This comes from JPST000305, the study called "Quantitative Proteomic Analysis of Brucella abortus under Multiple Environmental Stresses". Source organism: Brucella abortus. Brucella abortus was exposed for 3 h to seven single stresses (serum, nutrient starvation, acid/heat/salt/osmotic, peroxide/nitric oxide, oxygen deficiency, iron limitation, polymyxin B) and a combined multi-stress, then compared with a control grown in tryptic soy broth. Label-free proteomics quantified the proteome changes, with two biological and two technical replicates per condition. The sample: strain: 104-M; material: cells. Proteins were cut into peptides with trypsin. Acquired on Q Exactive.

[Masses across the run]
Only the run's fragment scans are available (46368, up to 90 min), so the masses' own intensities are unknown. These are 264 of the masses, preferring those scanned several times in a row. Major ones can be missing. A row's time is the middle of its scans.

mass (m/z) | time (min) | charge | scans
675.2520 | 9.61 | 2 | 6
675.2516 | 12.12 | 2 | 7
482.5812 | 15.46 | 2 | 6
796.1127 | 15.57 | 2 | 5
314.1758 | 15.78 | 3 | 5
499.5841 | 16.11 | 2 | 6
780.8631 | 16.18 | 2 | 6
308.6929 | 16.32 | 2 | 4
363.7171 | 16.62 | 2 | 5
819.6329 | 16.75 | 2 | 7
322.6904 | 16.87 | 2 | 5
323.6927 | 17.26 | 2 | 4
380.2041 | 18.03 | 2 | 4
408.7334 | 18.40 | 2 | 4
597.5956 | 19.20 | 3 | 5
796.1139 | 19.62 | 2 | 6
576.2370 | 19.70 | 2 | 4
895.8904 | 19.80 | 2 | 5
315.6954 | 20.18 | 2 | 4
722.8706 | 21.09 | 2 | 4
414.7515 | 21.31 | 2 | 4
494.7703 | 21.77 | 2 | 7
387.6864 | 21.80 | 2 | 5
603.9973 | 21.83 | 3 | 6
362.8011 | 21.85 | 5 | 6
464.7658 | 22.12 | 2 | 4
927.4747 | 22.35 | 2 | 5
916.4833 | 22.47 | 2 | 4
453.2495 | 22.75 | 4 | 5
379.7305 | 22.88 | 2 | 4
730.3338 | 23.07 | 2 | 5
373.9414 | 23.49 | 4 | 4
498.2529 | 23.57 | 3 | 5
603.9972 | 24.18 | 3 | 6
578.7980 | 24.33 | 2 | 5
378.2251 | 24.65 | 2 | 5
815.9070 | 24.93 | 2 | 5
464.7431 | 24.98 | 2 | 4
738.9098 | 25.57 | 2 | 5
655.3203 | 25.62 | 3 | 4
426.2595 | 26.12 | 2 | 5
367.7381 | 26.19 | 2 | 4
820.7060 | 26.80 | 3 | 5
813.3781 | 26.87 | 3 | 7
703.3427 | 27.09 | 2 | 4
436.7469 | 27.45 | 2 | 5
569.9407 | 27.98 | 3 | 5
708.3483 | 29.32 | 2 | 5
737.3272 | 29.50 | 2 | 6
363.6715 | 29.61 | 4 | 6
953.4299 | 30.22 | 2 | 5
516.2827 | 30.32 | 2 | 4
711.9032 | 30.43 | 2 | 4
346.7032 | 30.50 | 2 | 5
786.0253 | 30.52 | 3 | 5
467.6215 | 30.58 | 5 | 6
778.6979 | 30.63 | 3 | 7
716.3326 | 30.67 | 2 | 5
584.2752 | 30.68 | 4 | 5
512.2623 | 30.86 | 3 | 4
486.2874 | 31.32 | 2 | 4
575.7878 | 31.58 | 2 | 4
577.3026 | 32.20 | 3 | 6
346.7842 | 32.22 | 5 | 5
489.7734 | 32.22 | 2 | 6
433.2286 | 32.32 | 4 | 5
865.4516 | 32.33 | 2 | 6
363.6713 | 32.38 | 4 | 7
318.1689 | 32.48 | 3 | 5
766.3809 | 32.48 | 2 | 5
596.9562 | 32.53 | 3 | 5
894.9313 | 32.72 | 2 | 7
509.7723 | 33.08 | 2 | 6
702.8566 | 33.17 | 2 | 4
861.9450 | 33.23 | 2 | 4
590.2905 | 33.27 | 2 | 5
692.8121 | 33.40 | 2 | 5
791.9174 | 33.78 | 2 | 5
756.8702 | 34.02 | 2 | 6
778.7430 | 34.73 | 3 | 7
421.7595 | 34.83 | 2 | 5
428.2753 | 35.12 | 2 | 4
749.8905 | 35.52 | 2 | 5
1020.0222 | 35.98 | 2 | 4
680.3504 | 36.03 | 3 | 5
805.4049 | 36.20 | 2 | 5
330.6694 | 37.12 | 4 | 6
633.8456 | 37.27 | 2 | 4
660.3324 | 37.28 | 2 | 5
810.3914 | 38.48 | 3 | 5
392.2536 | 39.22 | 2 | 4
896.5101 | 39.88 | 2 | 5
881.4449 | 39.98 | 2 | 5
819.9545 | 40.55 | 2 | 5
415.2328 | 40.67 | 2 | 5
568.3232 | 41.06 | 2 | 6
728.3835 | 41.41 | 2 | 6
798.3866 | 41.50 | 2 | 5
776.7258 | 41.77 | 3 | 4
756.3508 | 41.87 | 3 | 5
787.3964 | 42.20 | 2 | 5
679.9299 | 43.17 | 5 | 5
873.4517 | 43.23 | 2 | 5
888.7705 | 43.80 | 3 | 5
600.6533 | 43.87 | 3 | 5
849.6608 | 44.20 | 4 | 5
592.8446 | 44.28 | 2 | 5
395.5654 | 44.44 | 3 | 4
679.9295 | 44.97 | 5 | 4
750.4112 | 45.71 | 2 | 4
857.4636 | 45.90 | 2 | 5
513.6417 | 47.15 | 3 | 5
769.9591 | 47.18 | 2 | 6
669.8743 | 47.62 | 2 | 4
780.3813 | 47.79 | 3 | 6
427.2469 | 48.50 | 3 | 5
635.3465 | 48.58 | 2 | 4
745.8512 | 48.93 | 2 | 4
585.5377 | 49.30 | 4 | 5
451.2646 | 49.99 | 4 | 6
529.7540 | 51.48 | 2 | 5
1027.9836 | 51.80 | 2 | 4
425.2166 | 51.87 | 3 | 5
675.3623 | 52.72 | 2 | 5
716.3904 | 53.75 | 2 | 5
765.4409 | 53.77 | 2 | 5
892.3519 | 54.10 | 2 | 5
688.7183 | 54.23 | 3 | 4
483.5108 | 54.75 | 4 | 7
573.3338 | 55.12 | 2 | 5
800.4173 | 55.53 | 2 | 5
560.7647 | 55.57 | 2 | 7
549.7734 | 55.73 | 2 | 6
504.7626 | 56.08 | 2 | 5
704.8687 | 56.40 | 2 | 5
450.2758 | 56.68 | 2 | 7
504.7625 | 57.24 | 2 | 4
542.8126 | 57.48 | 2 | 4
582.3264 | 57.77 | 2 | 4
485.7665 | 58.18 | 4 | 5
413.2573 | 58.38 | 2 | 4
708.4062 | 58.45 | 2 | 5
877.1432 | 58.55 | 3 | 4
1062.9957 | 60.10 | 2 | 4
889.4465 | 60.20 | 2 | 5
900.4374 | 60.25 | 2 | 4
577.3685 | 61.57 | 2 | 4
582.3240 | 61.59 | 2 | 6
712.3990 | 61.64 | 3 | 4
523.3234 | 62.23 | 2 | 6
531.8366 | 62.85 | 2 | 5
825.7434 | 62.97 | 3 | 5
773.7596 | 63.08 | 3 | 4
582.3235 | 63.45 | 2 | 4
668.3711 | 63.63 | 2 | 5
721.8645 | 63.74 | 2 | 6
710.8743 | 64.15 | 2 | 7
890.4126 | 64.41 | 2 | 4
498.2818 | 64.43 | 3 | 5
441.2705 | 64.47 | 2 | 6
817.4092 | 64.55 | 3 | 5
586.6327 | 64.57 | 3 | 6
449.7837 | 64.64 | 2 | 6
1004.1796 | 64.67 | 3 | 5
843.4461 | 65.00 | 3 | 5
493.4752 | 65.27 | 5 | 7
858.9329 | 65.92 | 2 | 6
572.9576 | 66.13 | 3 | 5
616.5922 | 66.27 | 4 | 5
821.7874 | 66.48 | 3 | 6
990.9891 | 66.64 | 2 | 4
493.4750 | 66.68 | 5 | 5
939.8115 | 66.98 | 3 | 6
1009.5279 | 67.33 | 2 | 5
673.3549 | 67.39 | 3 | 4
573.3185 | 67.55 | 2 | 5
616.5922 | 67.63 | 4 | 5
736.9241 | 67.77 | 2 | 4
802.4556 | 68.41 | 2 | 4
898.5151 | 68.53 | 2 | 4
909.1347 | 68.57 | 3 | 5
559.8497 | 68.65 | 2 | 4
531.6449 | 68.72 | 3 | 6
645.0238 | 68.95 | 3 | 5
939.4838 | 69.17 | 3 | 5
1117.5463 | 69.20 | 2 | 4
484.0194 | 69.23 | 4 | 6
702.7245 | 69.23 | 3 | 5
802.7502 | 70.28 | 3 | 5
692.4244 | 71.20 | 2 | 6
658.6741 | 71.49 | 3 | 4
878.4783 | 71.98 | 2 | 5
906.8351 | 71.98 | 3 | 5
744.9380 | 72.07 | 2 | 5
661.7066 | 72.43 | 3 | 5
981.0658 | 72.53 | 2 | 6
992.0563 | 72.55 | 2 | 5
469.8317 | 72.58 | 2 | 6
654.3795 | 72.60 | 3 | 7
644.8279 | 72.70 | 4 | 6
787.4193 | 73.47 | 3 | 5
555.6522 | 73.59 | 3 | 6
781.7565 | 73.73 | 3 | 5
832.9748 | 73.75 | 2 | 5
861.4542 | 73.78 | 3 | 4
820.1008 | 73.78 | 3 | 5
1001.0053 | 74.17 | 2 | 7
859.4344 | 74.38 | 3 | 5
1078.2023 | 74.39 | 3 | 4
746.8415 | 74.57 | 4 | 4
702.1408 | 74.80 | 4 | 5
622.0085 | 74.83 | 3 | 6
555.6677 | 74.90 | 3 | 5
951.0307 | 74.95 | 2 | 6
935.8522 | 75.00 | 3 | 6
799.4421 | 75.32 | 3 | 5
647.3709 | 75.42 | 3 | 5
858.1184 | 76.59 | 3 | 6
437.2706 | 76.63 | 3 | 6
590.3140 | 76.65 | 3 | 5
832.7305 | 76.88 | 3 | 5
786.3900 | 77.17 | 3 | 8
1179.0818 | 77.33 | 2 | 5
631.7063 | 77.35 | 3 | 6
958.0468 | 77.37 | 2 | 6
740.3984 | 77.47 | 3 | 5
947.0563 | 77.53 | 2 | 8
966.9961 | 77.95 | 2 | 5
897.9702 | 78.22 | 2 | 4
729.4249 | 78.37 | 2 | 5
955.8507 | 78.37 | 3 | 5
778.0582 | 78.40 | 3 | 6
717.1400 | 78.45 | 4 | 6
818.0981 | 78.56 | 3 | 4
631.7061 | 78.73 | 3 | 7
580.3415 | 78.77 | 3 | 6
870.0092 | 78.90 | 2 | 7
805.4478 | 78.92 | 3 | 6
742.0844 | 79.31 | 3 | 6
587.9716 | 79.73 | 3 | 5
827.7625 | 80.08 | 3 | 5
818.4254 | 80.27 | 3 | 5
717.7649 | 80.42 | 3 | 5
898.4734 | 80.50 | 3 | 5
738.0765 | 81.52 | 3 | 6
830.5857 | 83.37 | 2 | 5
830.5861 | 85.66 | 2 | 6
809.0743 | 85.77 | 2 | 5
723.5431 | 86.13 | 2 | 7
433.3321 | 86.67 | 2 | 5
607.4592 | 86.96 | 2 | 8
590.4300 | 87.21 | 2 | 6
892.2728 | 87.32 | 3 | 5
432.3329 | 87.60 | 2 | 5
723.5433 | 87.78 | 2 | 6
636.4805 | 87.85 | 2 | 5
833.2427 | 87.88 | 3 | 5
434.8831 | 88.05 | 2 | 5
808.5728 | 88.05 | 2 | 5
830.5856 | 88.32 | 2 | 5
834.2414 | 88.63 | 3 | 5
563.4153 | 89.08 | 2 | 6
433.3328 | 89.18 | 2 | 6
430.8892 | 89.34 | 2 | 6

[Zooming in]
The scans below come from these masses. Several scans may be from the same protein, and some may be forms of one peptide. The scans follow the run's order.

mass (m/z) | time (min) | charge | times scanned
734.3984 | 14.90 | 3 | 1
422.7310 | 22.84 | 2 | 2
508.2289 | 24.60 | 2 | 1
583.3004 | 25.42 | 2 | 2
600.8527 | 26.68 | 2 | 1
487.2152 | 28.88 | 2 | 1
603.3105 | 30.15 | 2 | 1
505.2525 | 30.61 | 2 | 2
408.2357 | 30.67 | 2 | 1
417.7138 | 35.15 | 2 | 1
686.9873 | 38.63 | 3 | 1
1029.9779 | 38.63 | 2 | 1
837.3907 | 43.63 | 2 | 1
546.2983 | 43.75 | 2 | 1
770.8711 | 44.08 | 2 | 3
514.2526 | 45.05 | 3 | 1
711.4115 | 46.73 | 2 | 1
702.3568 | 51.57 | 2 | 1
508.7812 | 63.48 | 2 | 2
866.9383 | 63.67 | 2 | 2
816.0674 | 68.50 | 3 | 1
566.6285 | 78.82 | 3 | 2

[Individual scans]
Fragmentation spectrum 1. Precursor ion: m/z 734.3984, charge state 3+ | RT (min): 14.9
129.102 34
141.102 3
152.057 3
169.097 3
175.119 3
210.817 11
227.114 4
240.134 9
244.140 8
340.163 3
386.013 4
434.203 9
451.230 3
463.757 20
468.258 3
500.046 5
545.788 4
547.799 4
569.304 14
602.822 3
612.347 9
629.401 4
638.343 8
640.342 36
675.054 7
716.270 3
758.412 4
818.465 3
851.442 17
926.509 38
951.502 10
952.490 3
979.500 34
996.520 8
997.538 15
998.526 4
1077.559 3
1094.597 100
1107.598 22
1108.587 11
ID: SRPVEAPNQKPAPAASAEKPR
Confidence: 0.99
Close rivals: none found
Annotated peaks: 1094.597 y11, 926.509 y9, 640.342 b6, 979.500 b9, 1107.598 b10, 463.757 y9++, 851.442 b8, 997.538 y10, 569.304 b5, 951.502 a9, 612.347 a6, 240.134 int. APA, 638.343 b12++, 244.140 b2, 227.114 b2-NH3, 545.788 b10-NH3++, 547.799 y11++, 758.412 y7, 602.822 b11++, 169.097 int. AP, 340.163 int. PNQ, 468.258 int. PNQK, 1077.559 y11-NH3, 141.102 int. AP-CO, 175.119 y1

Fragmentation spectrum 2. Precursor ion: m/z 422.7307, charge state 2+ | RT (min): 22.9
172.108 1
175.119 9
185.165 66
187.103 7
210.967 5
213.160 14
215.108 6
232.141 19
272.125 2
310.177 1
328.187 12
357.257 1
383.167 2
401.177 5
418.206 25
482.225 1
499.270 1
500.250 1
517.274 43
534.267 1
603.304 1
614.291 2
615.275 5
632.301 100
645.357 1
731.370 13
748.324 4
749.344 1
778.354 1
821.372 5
ID: LVDVGEGR
Confidence: 0.99
Close rivals: none found
Annotated peaks: 632.301 y6, 185.165 a2, 517.274 y5, 418.206 y4, 232.141 y2, 213.160 b2, 731.370 y7, 328.187 b3, 175.119 y1, 615.275 y6-NH3, 401.177 y4-NH3, 272.125 int. DVG, 614.291 y6-H2O, 310.177 b3-H2O, 500.250 y5-NH3

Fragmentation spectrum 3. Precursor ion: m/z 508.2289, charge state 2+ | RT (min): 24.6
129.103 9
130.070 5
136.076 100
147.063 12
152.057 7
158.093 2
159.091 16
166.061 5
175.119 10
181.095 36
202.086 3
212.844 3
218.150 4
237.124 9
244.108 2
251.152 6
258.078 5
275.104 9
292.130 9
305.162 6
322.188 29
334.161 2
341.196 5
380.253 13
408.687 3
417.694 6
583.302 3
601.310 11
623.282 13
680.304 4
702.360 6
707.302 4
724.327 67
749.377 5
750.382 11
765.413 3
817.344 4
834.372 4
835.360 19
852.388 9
ID: YQTDGEFR
Confidence: 0.99
Close rivals: none found
Annotated peaks: 136.076 imm Y, 724.327 y6, 322.188 y2, 835.360 y7-NH3, 623.282 y5, 175.119 y1, 275.104 b2-NH3, 852.388 y7, 292.130 b2, 305.162 y2-NH3, 417.694 y7-H2O++, 707.302 y6-NH3, 834.372 y7-H2O, 158.093 y1-NH3

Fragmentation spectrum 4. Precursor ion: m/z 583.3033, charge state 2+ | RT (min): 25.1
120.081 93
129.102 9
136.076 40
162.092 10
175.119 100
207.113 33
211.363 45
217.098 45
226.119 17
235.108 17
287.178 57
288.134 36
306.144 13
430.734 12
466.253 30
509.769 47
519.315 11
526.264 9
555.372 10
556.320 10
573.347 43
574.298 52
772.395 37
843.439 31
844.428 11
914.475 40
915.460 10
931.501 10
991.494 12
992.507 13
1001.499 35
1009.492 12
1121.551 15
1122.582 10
ID: FSAATDEIRR
Confidence: 0.99
Close rivals: none found
Annotated peaks: 175.119 y1, 120.081 imm F, 574.298 p-H2O++, 509.769 y9++, 217.098 b2-H2O, 573.347 y4, 914.475 y8-NH3, 772.395 y6-NH3, 288.134 b3-H2O, 1001.499 y9-NH3, 207.113 a2, 843.439 y7-NH3, 466.253 y8++, 235.108 b2, 306.144 b3, 991.494 b9, 430.734 y7++, 931.501 y8, 556.320 y4-NH3

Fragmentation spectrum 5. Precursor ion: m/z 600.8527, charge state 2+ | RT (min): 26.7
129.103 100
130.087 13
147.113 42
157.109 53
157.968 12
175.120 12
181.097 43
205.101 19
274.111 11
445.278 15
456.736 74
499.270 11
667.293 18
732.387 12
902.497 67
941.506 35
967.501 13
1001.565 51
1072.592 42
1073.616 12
ID: KAVSEQINALK
Confidence: 0.99
Close rivals: none found
Annotated peaks: 129.103 y1-H2O, 902.497 y8, 1001.565 y9, 147.113 y1, 941.506 b9, 445.278 y4, 130.087 y1-NH3

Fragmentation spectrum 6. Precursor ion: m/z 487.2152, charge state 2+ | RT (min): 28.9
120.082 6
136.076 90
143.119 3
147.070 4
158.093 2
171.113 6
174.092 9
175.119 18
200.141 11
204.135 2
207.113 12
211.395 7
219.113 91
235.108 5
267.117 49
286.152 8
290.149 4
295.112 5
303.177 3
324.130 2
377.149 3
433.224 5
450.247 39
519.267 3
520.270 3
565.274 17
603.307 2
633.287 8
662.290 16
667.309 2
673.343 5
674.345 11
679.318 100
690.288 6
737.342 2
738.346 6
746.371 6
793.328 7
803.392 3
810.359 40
ID: YMNDFQR
Confidence: 0.99
Close rivals: none found
Annotated peaks: 679.318 y5, 136.076 imm Y, 267.117 a2, 810.359 y6, 450.247 y3, 175.119 y1, 565.274 y4, 662.290 y5-NH3, 286.152 y2-NH3, 793.328 y6-NH3, 120.082 imm F, 295.112 b2, 433.224 y3-NH3, 303.177 y2, 377.149 int. NDF, 158.093 y1-NH3

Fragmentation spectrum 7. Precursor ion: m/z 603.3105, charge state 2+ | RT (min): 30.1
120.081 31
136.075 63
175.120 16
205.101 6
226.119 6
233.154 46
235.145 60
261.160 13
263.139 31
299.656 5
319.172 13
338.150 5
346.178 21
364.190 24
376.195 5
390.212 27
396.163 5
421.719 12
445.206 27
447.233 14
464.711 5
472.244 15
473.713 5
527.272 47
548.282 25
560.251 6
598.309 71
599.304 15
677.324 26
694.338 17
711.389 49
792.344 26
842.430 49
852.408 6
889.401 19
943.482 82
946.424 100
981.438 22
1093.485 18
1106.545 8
ID: VYTMLAHASGR
Confidence: 0.99
Close rivals: none found
Annotated peaks: 943.482 y9, 598.309 y6, 136.075 imm Y, 235.145 a2, 842.430 y8, 711.389 y7, 527.272 y5, 263.139 b2, 390.212 y4, 364.190 b3, 346.178 b3-H2O, 175.120 y1, 472.244 y9++, 319.172 y3, 421.719 y8++, 1106.545 y10, 299.656 y6++, 396.163 int. YTM
Further peaks fit a co-eluting peptide: IFGPDETASNR (2+), giving 261.160 b2, 376.195 y3, 447.233 y4, 548.282 y5, 677.324 y6, 889.401 y8, 946.424 y9

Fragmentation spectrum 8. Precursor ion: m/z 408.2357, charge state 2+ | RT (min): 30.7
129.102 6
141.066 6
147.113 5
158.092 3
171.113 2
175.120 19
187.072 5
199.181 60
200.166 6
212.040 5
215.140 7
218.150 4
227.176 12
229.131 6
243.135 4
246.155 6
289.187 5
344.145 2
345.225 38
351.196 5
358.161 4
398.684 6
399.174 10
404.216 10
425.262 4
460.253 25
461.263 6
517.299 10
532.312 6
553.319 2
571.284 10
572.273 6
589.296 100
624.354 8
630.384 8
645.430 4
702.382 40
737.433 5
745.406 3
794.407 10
ID: LLEDVAR
Confidence: 0.99
Close rivals: none found
Annotated peaks: 589.296 y5, 199.181 a2, 702.382 y6, 345.225 y3, 460.253 y4, 175.120 y1, 227.176 b2, 571.284 y5-H2O, 215.140 int. LE-CO, 246.155 y2, 229.131 y2-NH3, 572.273 y5-NH3, 243.135 int. LE, 358.161 int. LED, 158.092 y1-NH3, 171.113 int. VA, 344.145 int. EDV
Further peaks fit a co-eluting peptide: ADLIDAAK (2+), giving 147.113 y1, 187.072 b2, 218.150 y2, 289.187 y3, 404.216 y4, 517.299 y5, 630.384 y6, 745.406 y7

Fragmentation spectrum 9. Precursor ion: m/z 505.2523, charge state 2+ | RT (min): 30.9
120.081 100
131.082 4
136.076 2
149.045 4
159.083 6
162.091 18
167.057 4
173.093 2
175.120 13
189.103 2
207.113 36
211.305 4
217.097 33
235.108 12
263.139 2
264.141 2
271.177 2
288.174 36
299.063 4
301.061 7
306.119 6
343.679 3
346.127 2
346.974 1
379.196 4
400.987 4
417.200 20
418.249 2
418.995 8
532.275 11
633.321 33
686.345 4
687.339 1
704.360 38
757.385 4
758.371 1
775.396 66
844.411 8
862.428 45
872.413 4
Against scan 4, this peptide measures about 156.10 Da lighter. Shared peaks include scan 4's b2 and y1. Shifted by that mass: that scan's y8 to 775.396 (y7 here).
ID: FSAATDEIR
Confidence: 0.99
Close rivals: none found
Annotated peaks: 120.081 imm F, 775.396 y7, 862.428 y8, 704.360 y6, 207.113 a2, 217.097 b2-H2O, 633.321 y5, 175.120 y1, 235.108 b2, 532.275 y4, 844.411 y8-H2O, 686.345 y6-H2O, 379.196 y7-H2O++, 757.385 y7-H2O, 343.679 y6-H2O++, 271.177 y2-NH3, 346.127 int. TDE, 173.093 int. AT, 758.371 y7-NH3

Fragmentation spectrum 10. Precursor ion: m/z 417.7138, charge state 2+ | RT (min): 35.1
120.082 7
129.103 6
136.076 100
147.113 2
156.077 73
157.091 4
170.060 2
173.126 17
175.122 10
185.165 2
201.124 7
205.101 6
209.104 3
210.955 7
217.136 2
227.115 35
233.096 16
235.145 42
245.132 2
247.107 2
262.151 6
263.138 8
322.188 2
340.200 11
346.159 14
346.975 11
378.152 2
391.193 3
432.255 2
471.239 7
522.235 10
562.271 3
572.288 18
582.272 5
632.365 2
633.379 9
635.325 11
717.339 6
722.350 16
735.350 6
Compared with scan 7, this peptide measures about 371.19 Da lighter. Shared peaks include scan 7's b2. Shifted by that mass: scan 7's y5 to 156.077 (y1 here), y6 to 227.115 (y2 here), y7 to 340.200 (y3 here), y8 to 471.239 (y4 here), y9 to 572.288 (y5 here).
ID: VYTMLAH
Confidence: 0.99
Close rivals: none found
Annotated peaks: 136.076 imm Y, 156.077 y1, 235.145 a2, 227.115 y2, 572.288 y5, 233.096 int. TM, 340.200 y3, 263.138 b2, 471.239 y4, 717.339 y6-H2O, 205.101 int. TM-CO, 735.350 y6, 209.104 y2-H2O, 245.132 b2-H2O, 322.188 y3-H2O

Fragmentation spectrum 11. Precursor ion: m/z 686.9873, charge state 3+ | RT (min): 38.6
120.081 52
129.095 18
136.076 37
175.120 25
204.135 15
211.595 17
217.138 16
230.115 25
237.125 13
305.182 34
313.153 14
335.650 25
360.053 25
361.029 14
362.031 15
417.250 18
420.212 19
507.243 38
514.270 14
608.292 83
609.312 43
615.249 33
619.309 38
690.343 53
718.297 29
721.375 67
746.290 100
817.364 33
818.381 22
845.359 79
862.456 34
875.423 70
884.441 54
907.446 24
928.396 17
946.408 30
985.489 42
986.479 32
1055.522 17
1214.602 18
ID: NDRDNMVTQTYLTSDTGK
Confidence: 0.99
Close rivals: none found
Annotated peaks: 746.290 b6, 608.292 y6, 845.359 b7, 721.375 y7, 884.441 y8, 985.489 y9, 507.243 y5, 136.076 imm Y, 305.182 y3, 615.249 b5, 817.364 a7, 946.408 b8, 718.297 a6, 230.115 int. TQ, 420.212 y4, 1214.602 y11, 204.135 y2
Further peaks fit a co-eluting peptide: IMVHQPSGGFQGQASDIER (3+), giving 175.120 y1, 417.250 y3, 619.309 y5, 690.343 y6, 875.423 y8, 907.446 b9

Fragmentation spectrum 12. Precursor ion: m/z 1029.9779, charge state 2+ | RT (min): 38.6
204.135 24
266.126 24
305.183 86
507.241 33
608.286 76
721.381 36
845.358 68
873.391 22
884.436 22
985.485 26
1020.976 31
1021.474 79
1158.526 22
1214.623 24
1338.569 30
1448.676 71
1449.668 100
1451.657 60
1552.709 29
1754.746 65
The same neutral mass as scan 11, in a different charge state and at about the same time. Recurring here: scan 11's b7, y2, y3, y5, y6, y7, y8 and y9.
ID: NDRDNMVTQTYLTSDTGK
Confidence: 0.90
Close rivals: none found
Annotated peaks: 305.183 y3, 1021.474 p-NH3++, 608.286 y6, 845.358 b7, 1754.746 b15, 1451.657 b12, 721.381 y7, 507.241 y5, 1020.976 p-H2O++, 1338.569 b11, 1552.709 b13, 985.485 y9, 204.135 y2, 884.436 y8

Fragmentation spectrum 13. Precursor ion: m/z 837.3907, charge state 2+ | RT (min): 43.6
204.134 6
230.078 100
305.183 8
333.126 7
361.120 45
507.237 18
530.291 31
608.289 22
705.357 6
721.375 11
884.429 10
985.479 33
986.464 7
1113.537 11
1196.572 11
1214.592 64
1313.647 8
Relative to scan 11, this peptide measures about 385.17 Da lighter. Shared peaks include that scan's y2, y3, y5, y6, y7, y8, y9 and y11. Shifted by that mass: that scan's b5 to 230.078 (b2 here), b6 to 361.120 (b3 here).
ID: DNMVTQTYLTSDTGK
Confidence: 0.99
Close rivals: none found
Annotated peaks: 230.078 b2, 1214.592 y11, 361.120 b3, 985.479 y9, 608.289 y6, 507.237 y5, 721.375 y7, 1113.537 y10, 1196.572 y11-H2O, 884.429 y8, 1313.647 y12, 305.183 y3, 333.126 a3, 204.134 y2

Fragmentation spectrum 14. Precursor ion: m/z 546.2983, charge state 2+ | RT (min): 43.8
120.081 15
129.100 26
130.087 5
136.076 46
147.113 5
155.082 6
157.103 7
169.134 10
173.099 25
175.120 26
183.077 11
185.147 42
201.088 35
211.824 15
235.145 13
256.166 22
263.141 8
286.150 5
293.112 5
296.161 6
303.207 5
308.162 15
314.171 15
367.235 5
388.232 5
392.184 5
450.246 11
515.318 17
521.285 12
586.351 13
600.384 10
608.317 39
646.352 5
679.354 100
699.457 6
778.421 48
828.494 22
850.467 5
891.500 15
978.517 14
ID: EALVASAFQR
Confidence: 0.99
Close rivals: none found
Annotated peaks: 679.354 y6, 778.421 y7, 608.317 y5, 201.088 b2, 175.120 y1, 314.171 b3, 891.500 y8, 120.081 imm F, 521.285 y4, 450.246 y3, 183.077 b2-H2O, 296.161 b3-H2O, 286.150 y2-NH3

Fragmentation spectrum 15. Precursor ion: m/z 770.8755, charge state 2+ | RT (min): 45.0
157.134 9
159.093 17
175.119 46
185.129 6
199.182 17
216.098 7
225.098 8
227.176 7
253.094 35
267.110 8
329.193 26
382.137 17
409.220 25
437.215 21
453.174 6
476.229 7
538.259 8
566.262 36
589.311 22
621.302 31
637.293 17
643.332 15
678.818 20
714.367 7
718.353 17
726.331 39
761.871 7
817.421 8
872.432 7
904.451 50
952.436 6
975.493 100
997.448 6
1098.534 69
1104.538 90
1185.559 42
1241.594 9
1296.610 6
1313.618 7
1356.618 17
ID: AIDHEASVELWDR
Confidence: 0.99
Close rivals: none found
Annotated peaks: 975.493 y8, 1104.538 y9, 904.451 y7, 175.119 y1, 566.262 b5, 253.094 int. DH, 621.302 y10++, 409.220 y6++, 589.311 y4, 437.215 b4, 678.818 y11++, 382.137 int. DHE, 1356.618 y11, 637.293 b6, 718.353 y5, 159.093 imm W, 157.134 a2, 1241.594 y10, 267.110 int. HE, 817.421 y6, 225.098 int. DH-CO, 761.871 p-H2O++, 476.229 y3, 185.129 b2, 952.436 b9, 453.174 int. DHEA

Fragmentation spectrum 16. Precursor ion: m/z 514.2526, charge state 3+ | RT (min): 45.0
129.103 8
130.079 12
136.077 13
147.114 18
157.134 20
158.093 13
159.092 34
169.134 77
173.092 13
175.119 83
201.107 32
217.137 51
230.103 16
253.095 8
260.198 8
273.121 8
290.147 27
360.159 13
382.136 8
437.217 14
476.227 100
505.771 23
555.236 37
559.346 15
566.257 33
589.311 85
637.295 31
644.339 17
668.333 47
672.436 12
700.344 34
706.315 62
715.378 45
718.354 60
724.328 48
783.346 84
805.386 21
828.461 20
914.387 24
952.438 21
Same neutral mass as scan 15, in a different charge state and at about the same time. Recurring here: that scan's b4, b5, b6, b9, y1, y3, y4 and y5.
ID: AIDHEASVELWDR
Confidence: 0.99
Close rivals: none found
Annotated peaks: 476.227 y3, 589.311 y4, 175.119 y1, 706.315 b7-H2O, 718.354 y5, 724.328 b7, 159.092 imm W, 700.344 y5-H2O, 566.257 b5, 637.295 b6, 290.147 y2, 805.386 b8-H2O, 952.438 b9, 157.134 a2, 230.103 y3-NH3++, 437.217 b4, 158.093 y1-NH3, 273.121 y2-NH3, 253.095 int. DH, 382.136 int. DHE
Further peaks fit a co-eluting peptide: LMDLGC[+57.0215]YR (2+), giving 360.159 b3, 555.236 y4, 783.346 y6, 914.387 y7

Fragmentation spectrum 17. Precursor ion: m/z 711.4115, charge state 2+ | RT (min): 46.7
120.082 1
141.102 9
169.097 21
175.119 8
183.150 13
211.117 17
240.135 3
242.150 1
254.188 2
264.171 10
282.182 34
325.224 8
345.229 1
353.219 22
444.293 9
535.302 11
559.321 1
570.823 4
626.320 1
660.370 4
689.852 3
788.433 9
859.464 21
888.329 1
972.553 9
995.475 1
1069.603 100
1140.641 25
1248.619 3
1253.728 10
ID: APIAPLAQTDVAVR
Confidence: 0.99
Close rivals: none found
Annotated peaks: 1069.603 y10, 282.182 b3, 1140.641 y11, 353.219 b4, 859.464 y8, 169.097 b2, 535.302 y10++, 1253.728 y12, 264.171 b3-H2O, 444.293 y4, 141.102 a2, 788.433 y7, 972.553 y9, 175.119 y1, 325.224 a4, 660.370 y6, 570.823 y11++, 254.188 a3, 559.321 y5, 626.320 int. PLAQTD, 345.229 y3

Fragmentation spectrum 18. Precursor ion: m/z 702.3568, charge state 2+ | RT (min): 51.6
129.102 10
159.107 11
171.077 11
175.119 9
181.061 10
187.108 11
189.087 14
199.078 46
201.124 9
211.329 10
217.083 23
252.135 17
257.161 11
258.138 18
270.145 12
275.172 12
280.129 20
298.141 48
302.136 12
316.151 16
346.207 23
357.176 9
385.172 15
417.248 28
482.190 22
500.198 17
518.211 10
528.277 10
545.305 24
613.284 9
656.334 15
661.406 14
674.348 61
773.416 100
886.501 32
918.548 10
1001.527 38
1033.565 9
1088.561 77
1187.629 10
ID: ESVSDIVEQAAQK
Confidence: 0.99
Close rivals: none found
Annotated peaks: 773.416 y7, 1088.561 y10, 674.348 y6, 298.141 b3-H2O, 1001.527 y9, 886.501 y8, 417.248 y4, 545.305 y5, 217.083 b2, 346.207 y3, 500.198 b5-H2O, 316.151 b3, 656.334 y6-H2O, 385.172 b4-H2O, 189.087 a2, 302.136 int. VSD, 275.172 y2, 187.108 int. SV, 257.161 y2-H2O, 528.277 y5-NH3, 1187.629 y11, 518.211 b5, 129.102 y1-H2O, 357.176 int. VEQ, 613.284 b6-H2O

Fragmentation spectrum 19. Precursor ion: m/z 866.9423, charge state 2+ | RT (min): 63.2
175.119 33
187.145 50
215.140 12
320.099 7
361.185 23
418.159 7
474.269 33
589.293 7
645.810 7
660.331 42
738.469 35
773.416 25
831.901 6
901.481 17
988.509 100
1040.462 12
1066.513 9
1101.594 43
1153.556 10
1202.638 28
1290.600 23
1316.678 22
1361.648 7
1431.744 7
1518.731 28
ID: TLSDNTLSQIADIADR
Confidence: 0.99
Close rivals: none found
Annotated peaks: 988.509 y9, 187.145 a2, 1101.594 y10, 660.331 y6, 175.119 y1, 474.269 y4, 1518.731 y14, 1202.638 y11, 773.416 y7, 361.185 y3, 1316.678 y12, 901.481 y8, 215.140 b2, 418.159 int. SDNT, 589.293 y5

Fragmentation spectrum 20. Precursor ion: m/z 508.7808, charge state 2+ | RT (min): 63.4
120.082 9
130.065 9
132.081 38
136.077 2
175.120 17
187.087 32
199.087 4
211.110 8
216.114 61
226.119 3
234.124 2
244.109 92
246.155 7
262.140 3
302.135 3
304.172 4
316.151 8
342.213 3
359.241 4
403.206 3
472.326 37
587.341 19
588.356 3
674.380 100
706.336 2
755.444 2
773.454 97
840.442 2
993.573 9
ID: GWVSDLLAR
Confidence: 0.99
Close rivals: none found
Annotated peaks: 674.380 y6, 773.454 y7, 244.109 b2, 216.114 a2, 472.326 y4, 587.341 y5, 175.120 y1, 316.151 int. SDL, 246.155 y2, 359.241 y3, 342.213 y3-NH3, 302.135 int. VSD, 755.444 y7-H2O

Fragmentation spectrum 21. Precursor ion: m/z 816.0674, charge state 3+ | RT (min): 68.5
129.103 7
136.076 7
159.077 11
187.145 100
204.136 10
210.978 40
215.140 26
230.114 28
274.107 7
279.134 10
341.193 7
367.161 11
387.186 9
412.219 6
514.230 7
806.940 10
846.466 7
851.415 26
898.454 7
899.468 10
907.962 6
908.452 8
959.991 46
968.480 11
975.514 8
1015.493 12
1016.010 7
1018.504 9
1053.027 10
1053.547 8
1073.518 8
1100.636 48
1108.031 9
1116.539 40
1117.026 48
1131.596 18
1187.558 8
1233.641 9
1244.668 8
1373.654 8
ID: TLSDNTLSQIADIADRFDEHGK
Confidence: 0.90
Close rivals: none found
Annotated peaks: 187.145 a2, 1116.539 y20++, 851.415 y15++, 215.140 b2, 1015.493 y18++, 204.136 y2, 1108.031 y20-NH3++, 1373.654 y12, 129.103 y1-H2O, 341.193 y3, 907.962 y16++
Further peaks fit a co-eluting peptide: ASDLIIIDDLASADAK (2+), giving 159.077 b2, 274.107 b3, 387.186 b4, 1018.504 y10, 1131.596 y11

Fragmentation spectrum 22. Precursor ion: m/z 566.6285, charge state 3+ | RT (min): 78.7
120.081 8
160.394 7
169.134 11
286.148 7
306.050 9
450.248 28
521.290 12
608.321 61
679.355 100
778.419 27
Against scan 14, the neutral mass is about 606.28 Da heavier. Recurring here: that scan's y3, y4, y5, y6 and y7.
ID: LMQSFEALVASAFQR
Confidence: 0.90
Close rivals: none found
Annotated peaks: 679.355 y6, 608.321 y5, 450.248 y3, 778.419 y7, 521.290 y4, 120.081 imm F, 286.148 y2-NH3

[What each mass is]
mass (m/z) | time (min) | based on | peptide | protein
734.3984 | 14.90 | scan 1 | SRPVEAPNQKPAPAASAEKPR | Kinesin (Q57DA5)
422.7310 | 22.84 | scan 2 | LVDVGEGR | Kinesin (Q57DA5)
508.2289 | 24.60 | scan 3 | YQTDGEFR | Kinesin (Q57DA5)
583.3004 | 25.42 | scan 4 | FSAATDEIRR | Kinesin (Q57DA5)
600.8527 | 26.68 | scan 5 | KAVSEQINALK | Kinesin (Q57DA5)
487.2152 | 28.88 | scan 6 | YMNDFQR | Kinesin (Q57DA5)
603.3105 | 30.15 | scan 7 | VYTMLAHASGR | Kinesin (Q57DA5)
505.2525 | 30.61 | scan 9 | FSAATDEIR | Kinesin (Q57DA5)
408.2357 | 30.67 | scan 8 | LLEDVAR | Kinesin (Q57DA5)
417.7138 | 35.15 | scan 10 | VYTMLAH | Kinesin (Q57DA5)
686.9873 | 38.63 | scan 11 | NDRDNMVTQTYLTSDTGK | Kinesin (Q57DA5)
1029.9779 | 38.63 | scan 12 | NDRDNMVTQTYLTSDTGK | Kinesin (Q57DA5)
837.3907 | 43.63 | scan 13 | DNMVTQTYLTSDTGK | Kinesin (Q57DA5)
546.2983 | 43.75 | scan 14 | EALVASAFQR | Kinesin (Q57DA5)
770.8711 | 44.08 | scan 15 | AIDHEASVELWDR | Kinesin (Q57DA5)
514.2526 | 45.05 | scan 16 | AIDHEASVELWDR | Kinesin (Q57DA5)
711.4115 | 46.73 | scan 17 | APIAPLAQTDVAVR | Kinesin (Q57DA5)
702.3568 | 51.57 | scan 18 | ESVSDIVEQAAQK | Kinesin (Q57DA5)
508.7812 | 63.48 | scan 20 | GWVSDLLAR | Kinesin (Q57DA5)
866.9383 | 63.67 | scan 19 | TLSDNTLSQIADIADR | Kinesin (Q57DA5)
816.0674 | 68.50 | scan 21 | TLSDNTLSQIADIADRFDEHGK | Kinesin (Q57DA5)
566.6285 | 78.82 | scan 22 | LMQSFEALVASAFQR | Kinesin (Q57DA5)

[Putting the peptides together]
- Scans 1, 2, 3, 4, 5, 6, 7, 8, 9, 10, 11, 12, 13, 14, 15, 16, 17, 18, 19, 20, 21 and 22: 20 peptides of Kinesin (BruAb1_1029, Q57DA5). These scans cover residues 1175-1196, 1240-1254, 1268-1290, 1326-1336, 1348-1355, 1373-1416, 1455-1467, 1496-1503 and 1509-1551 of its 1553 residues.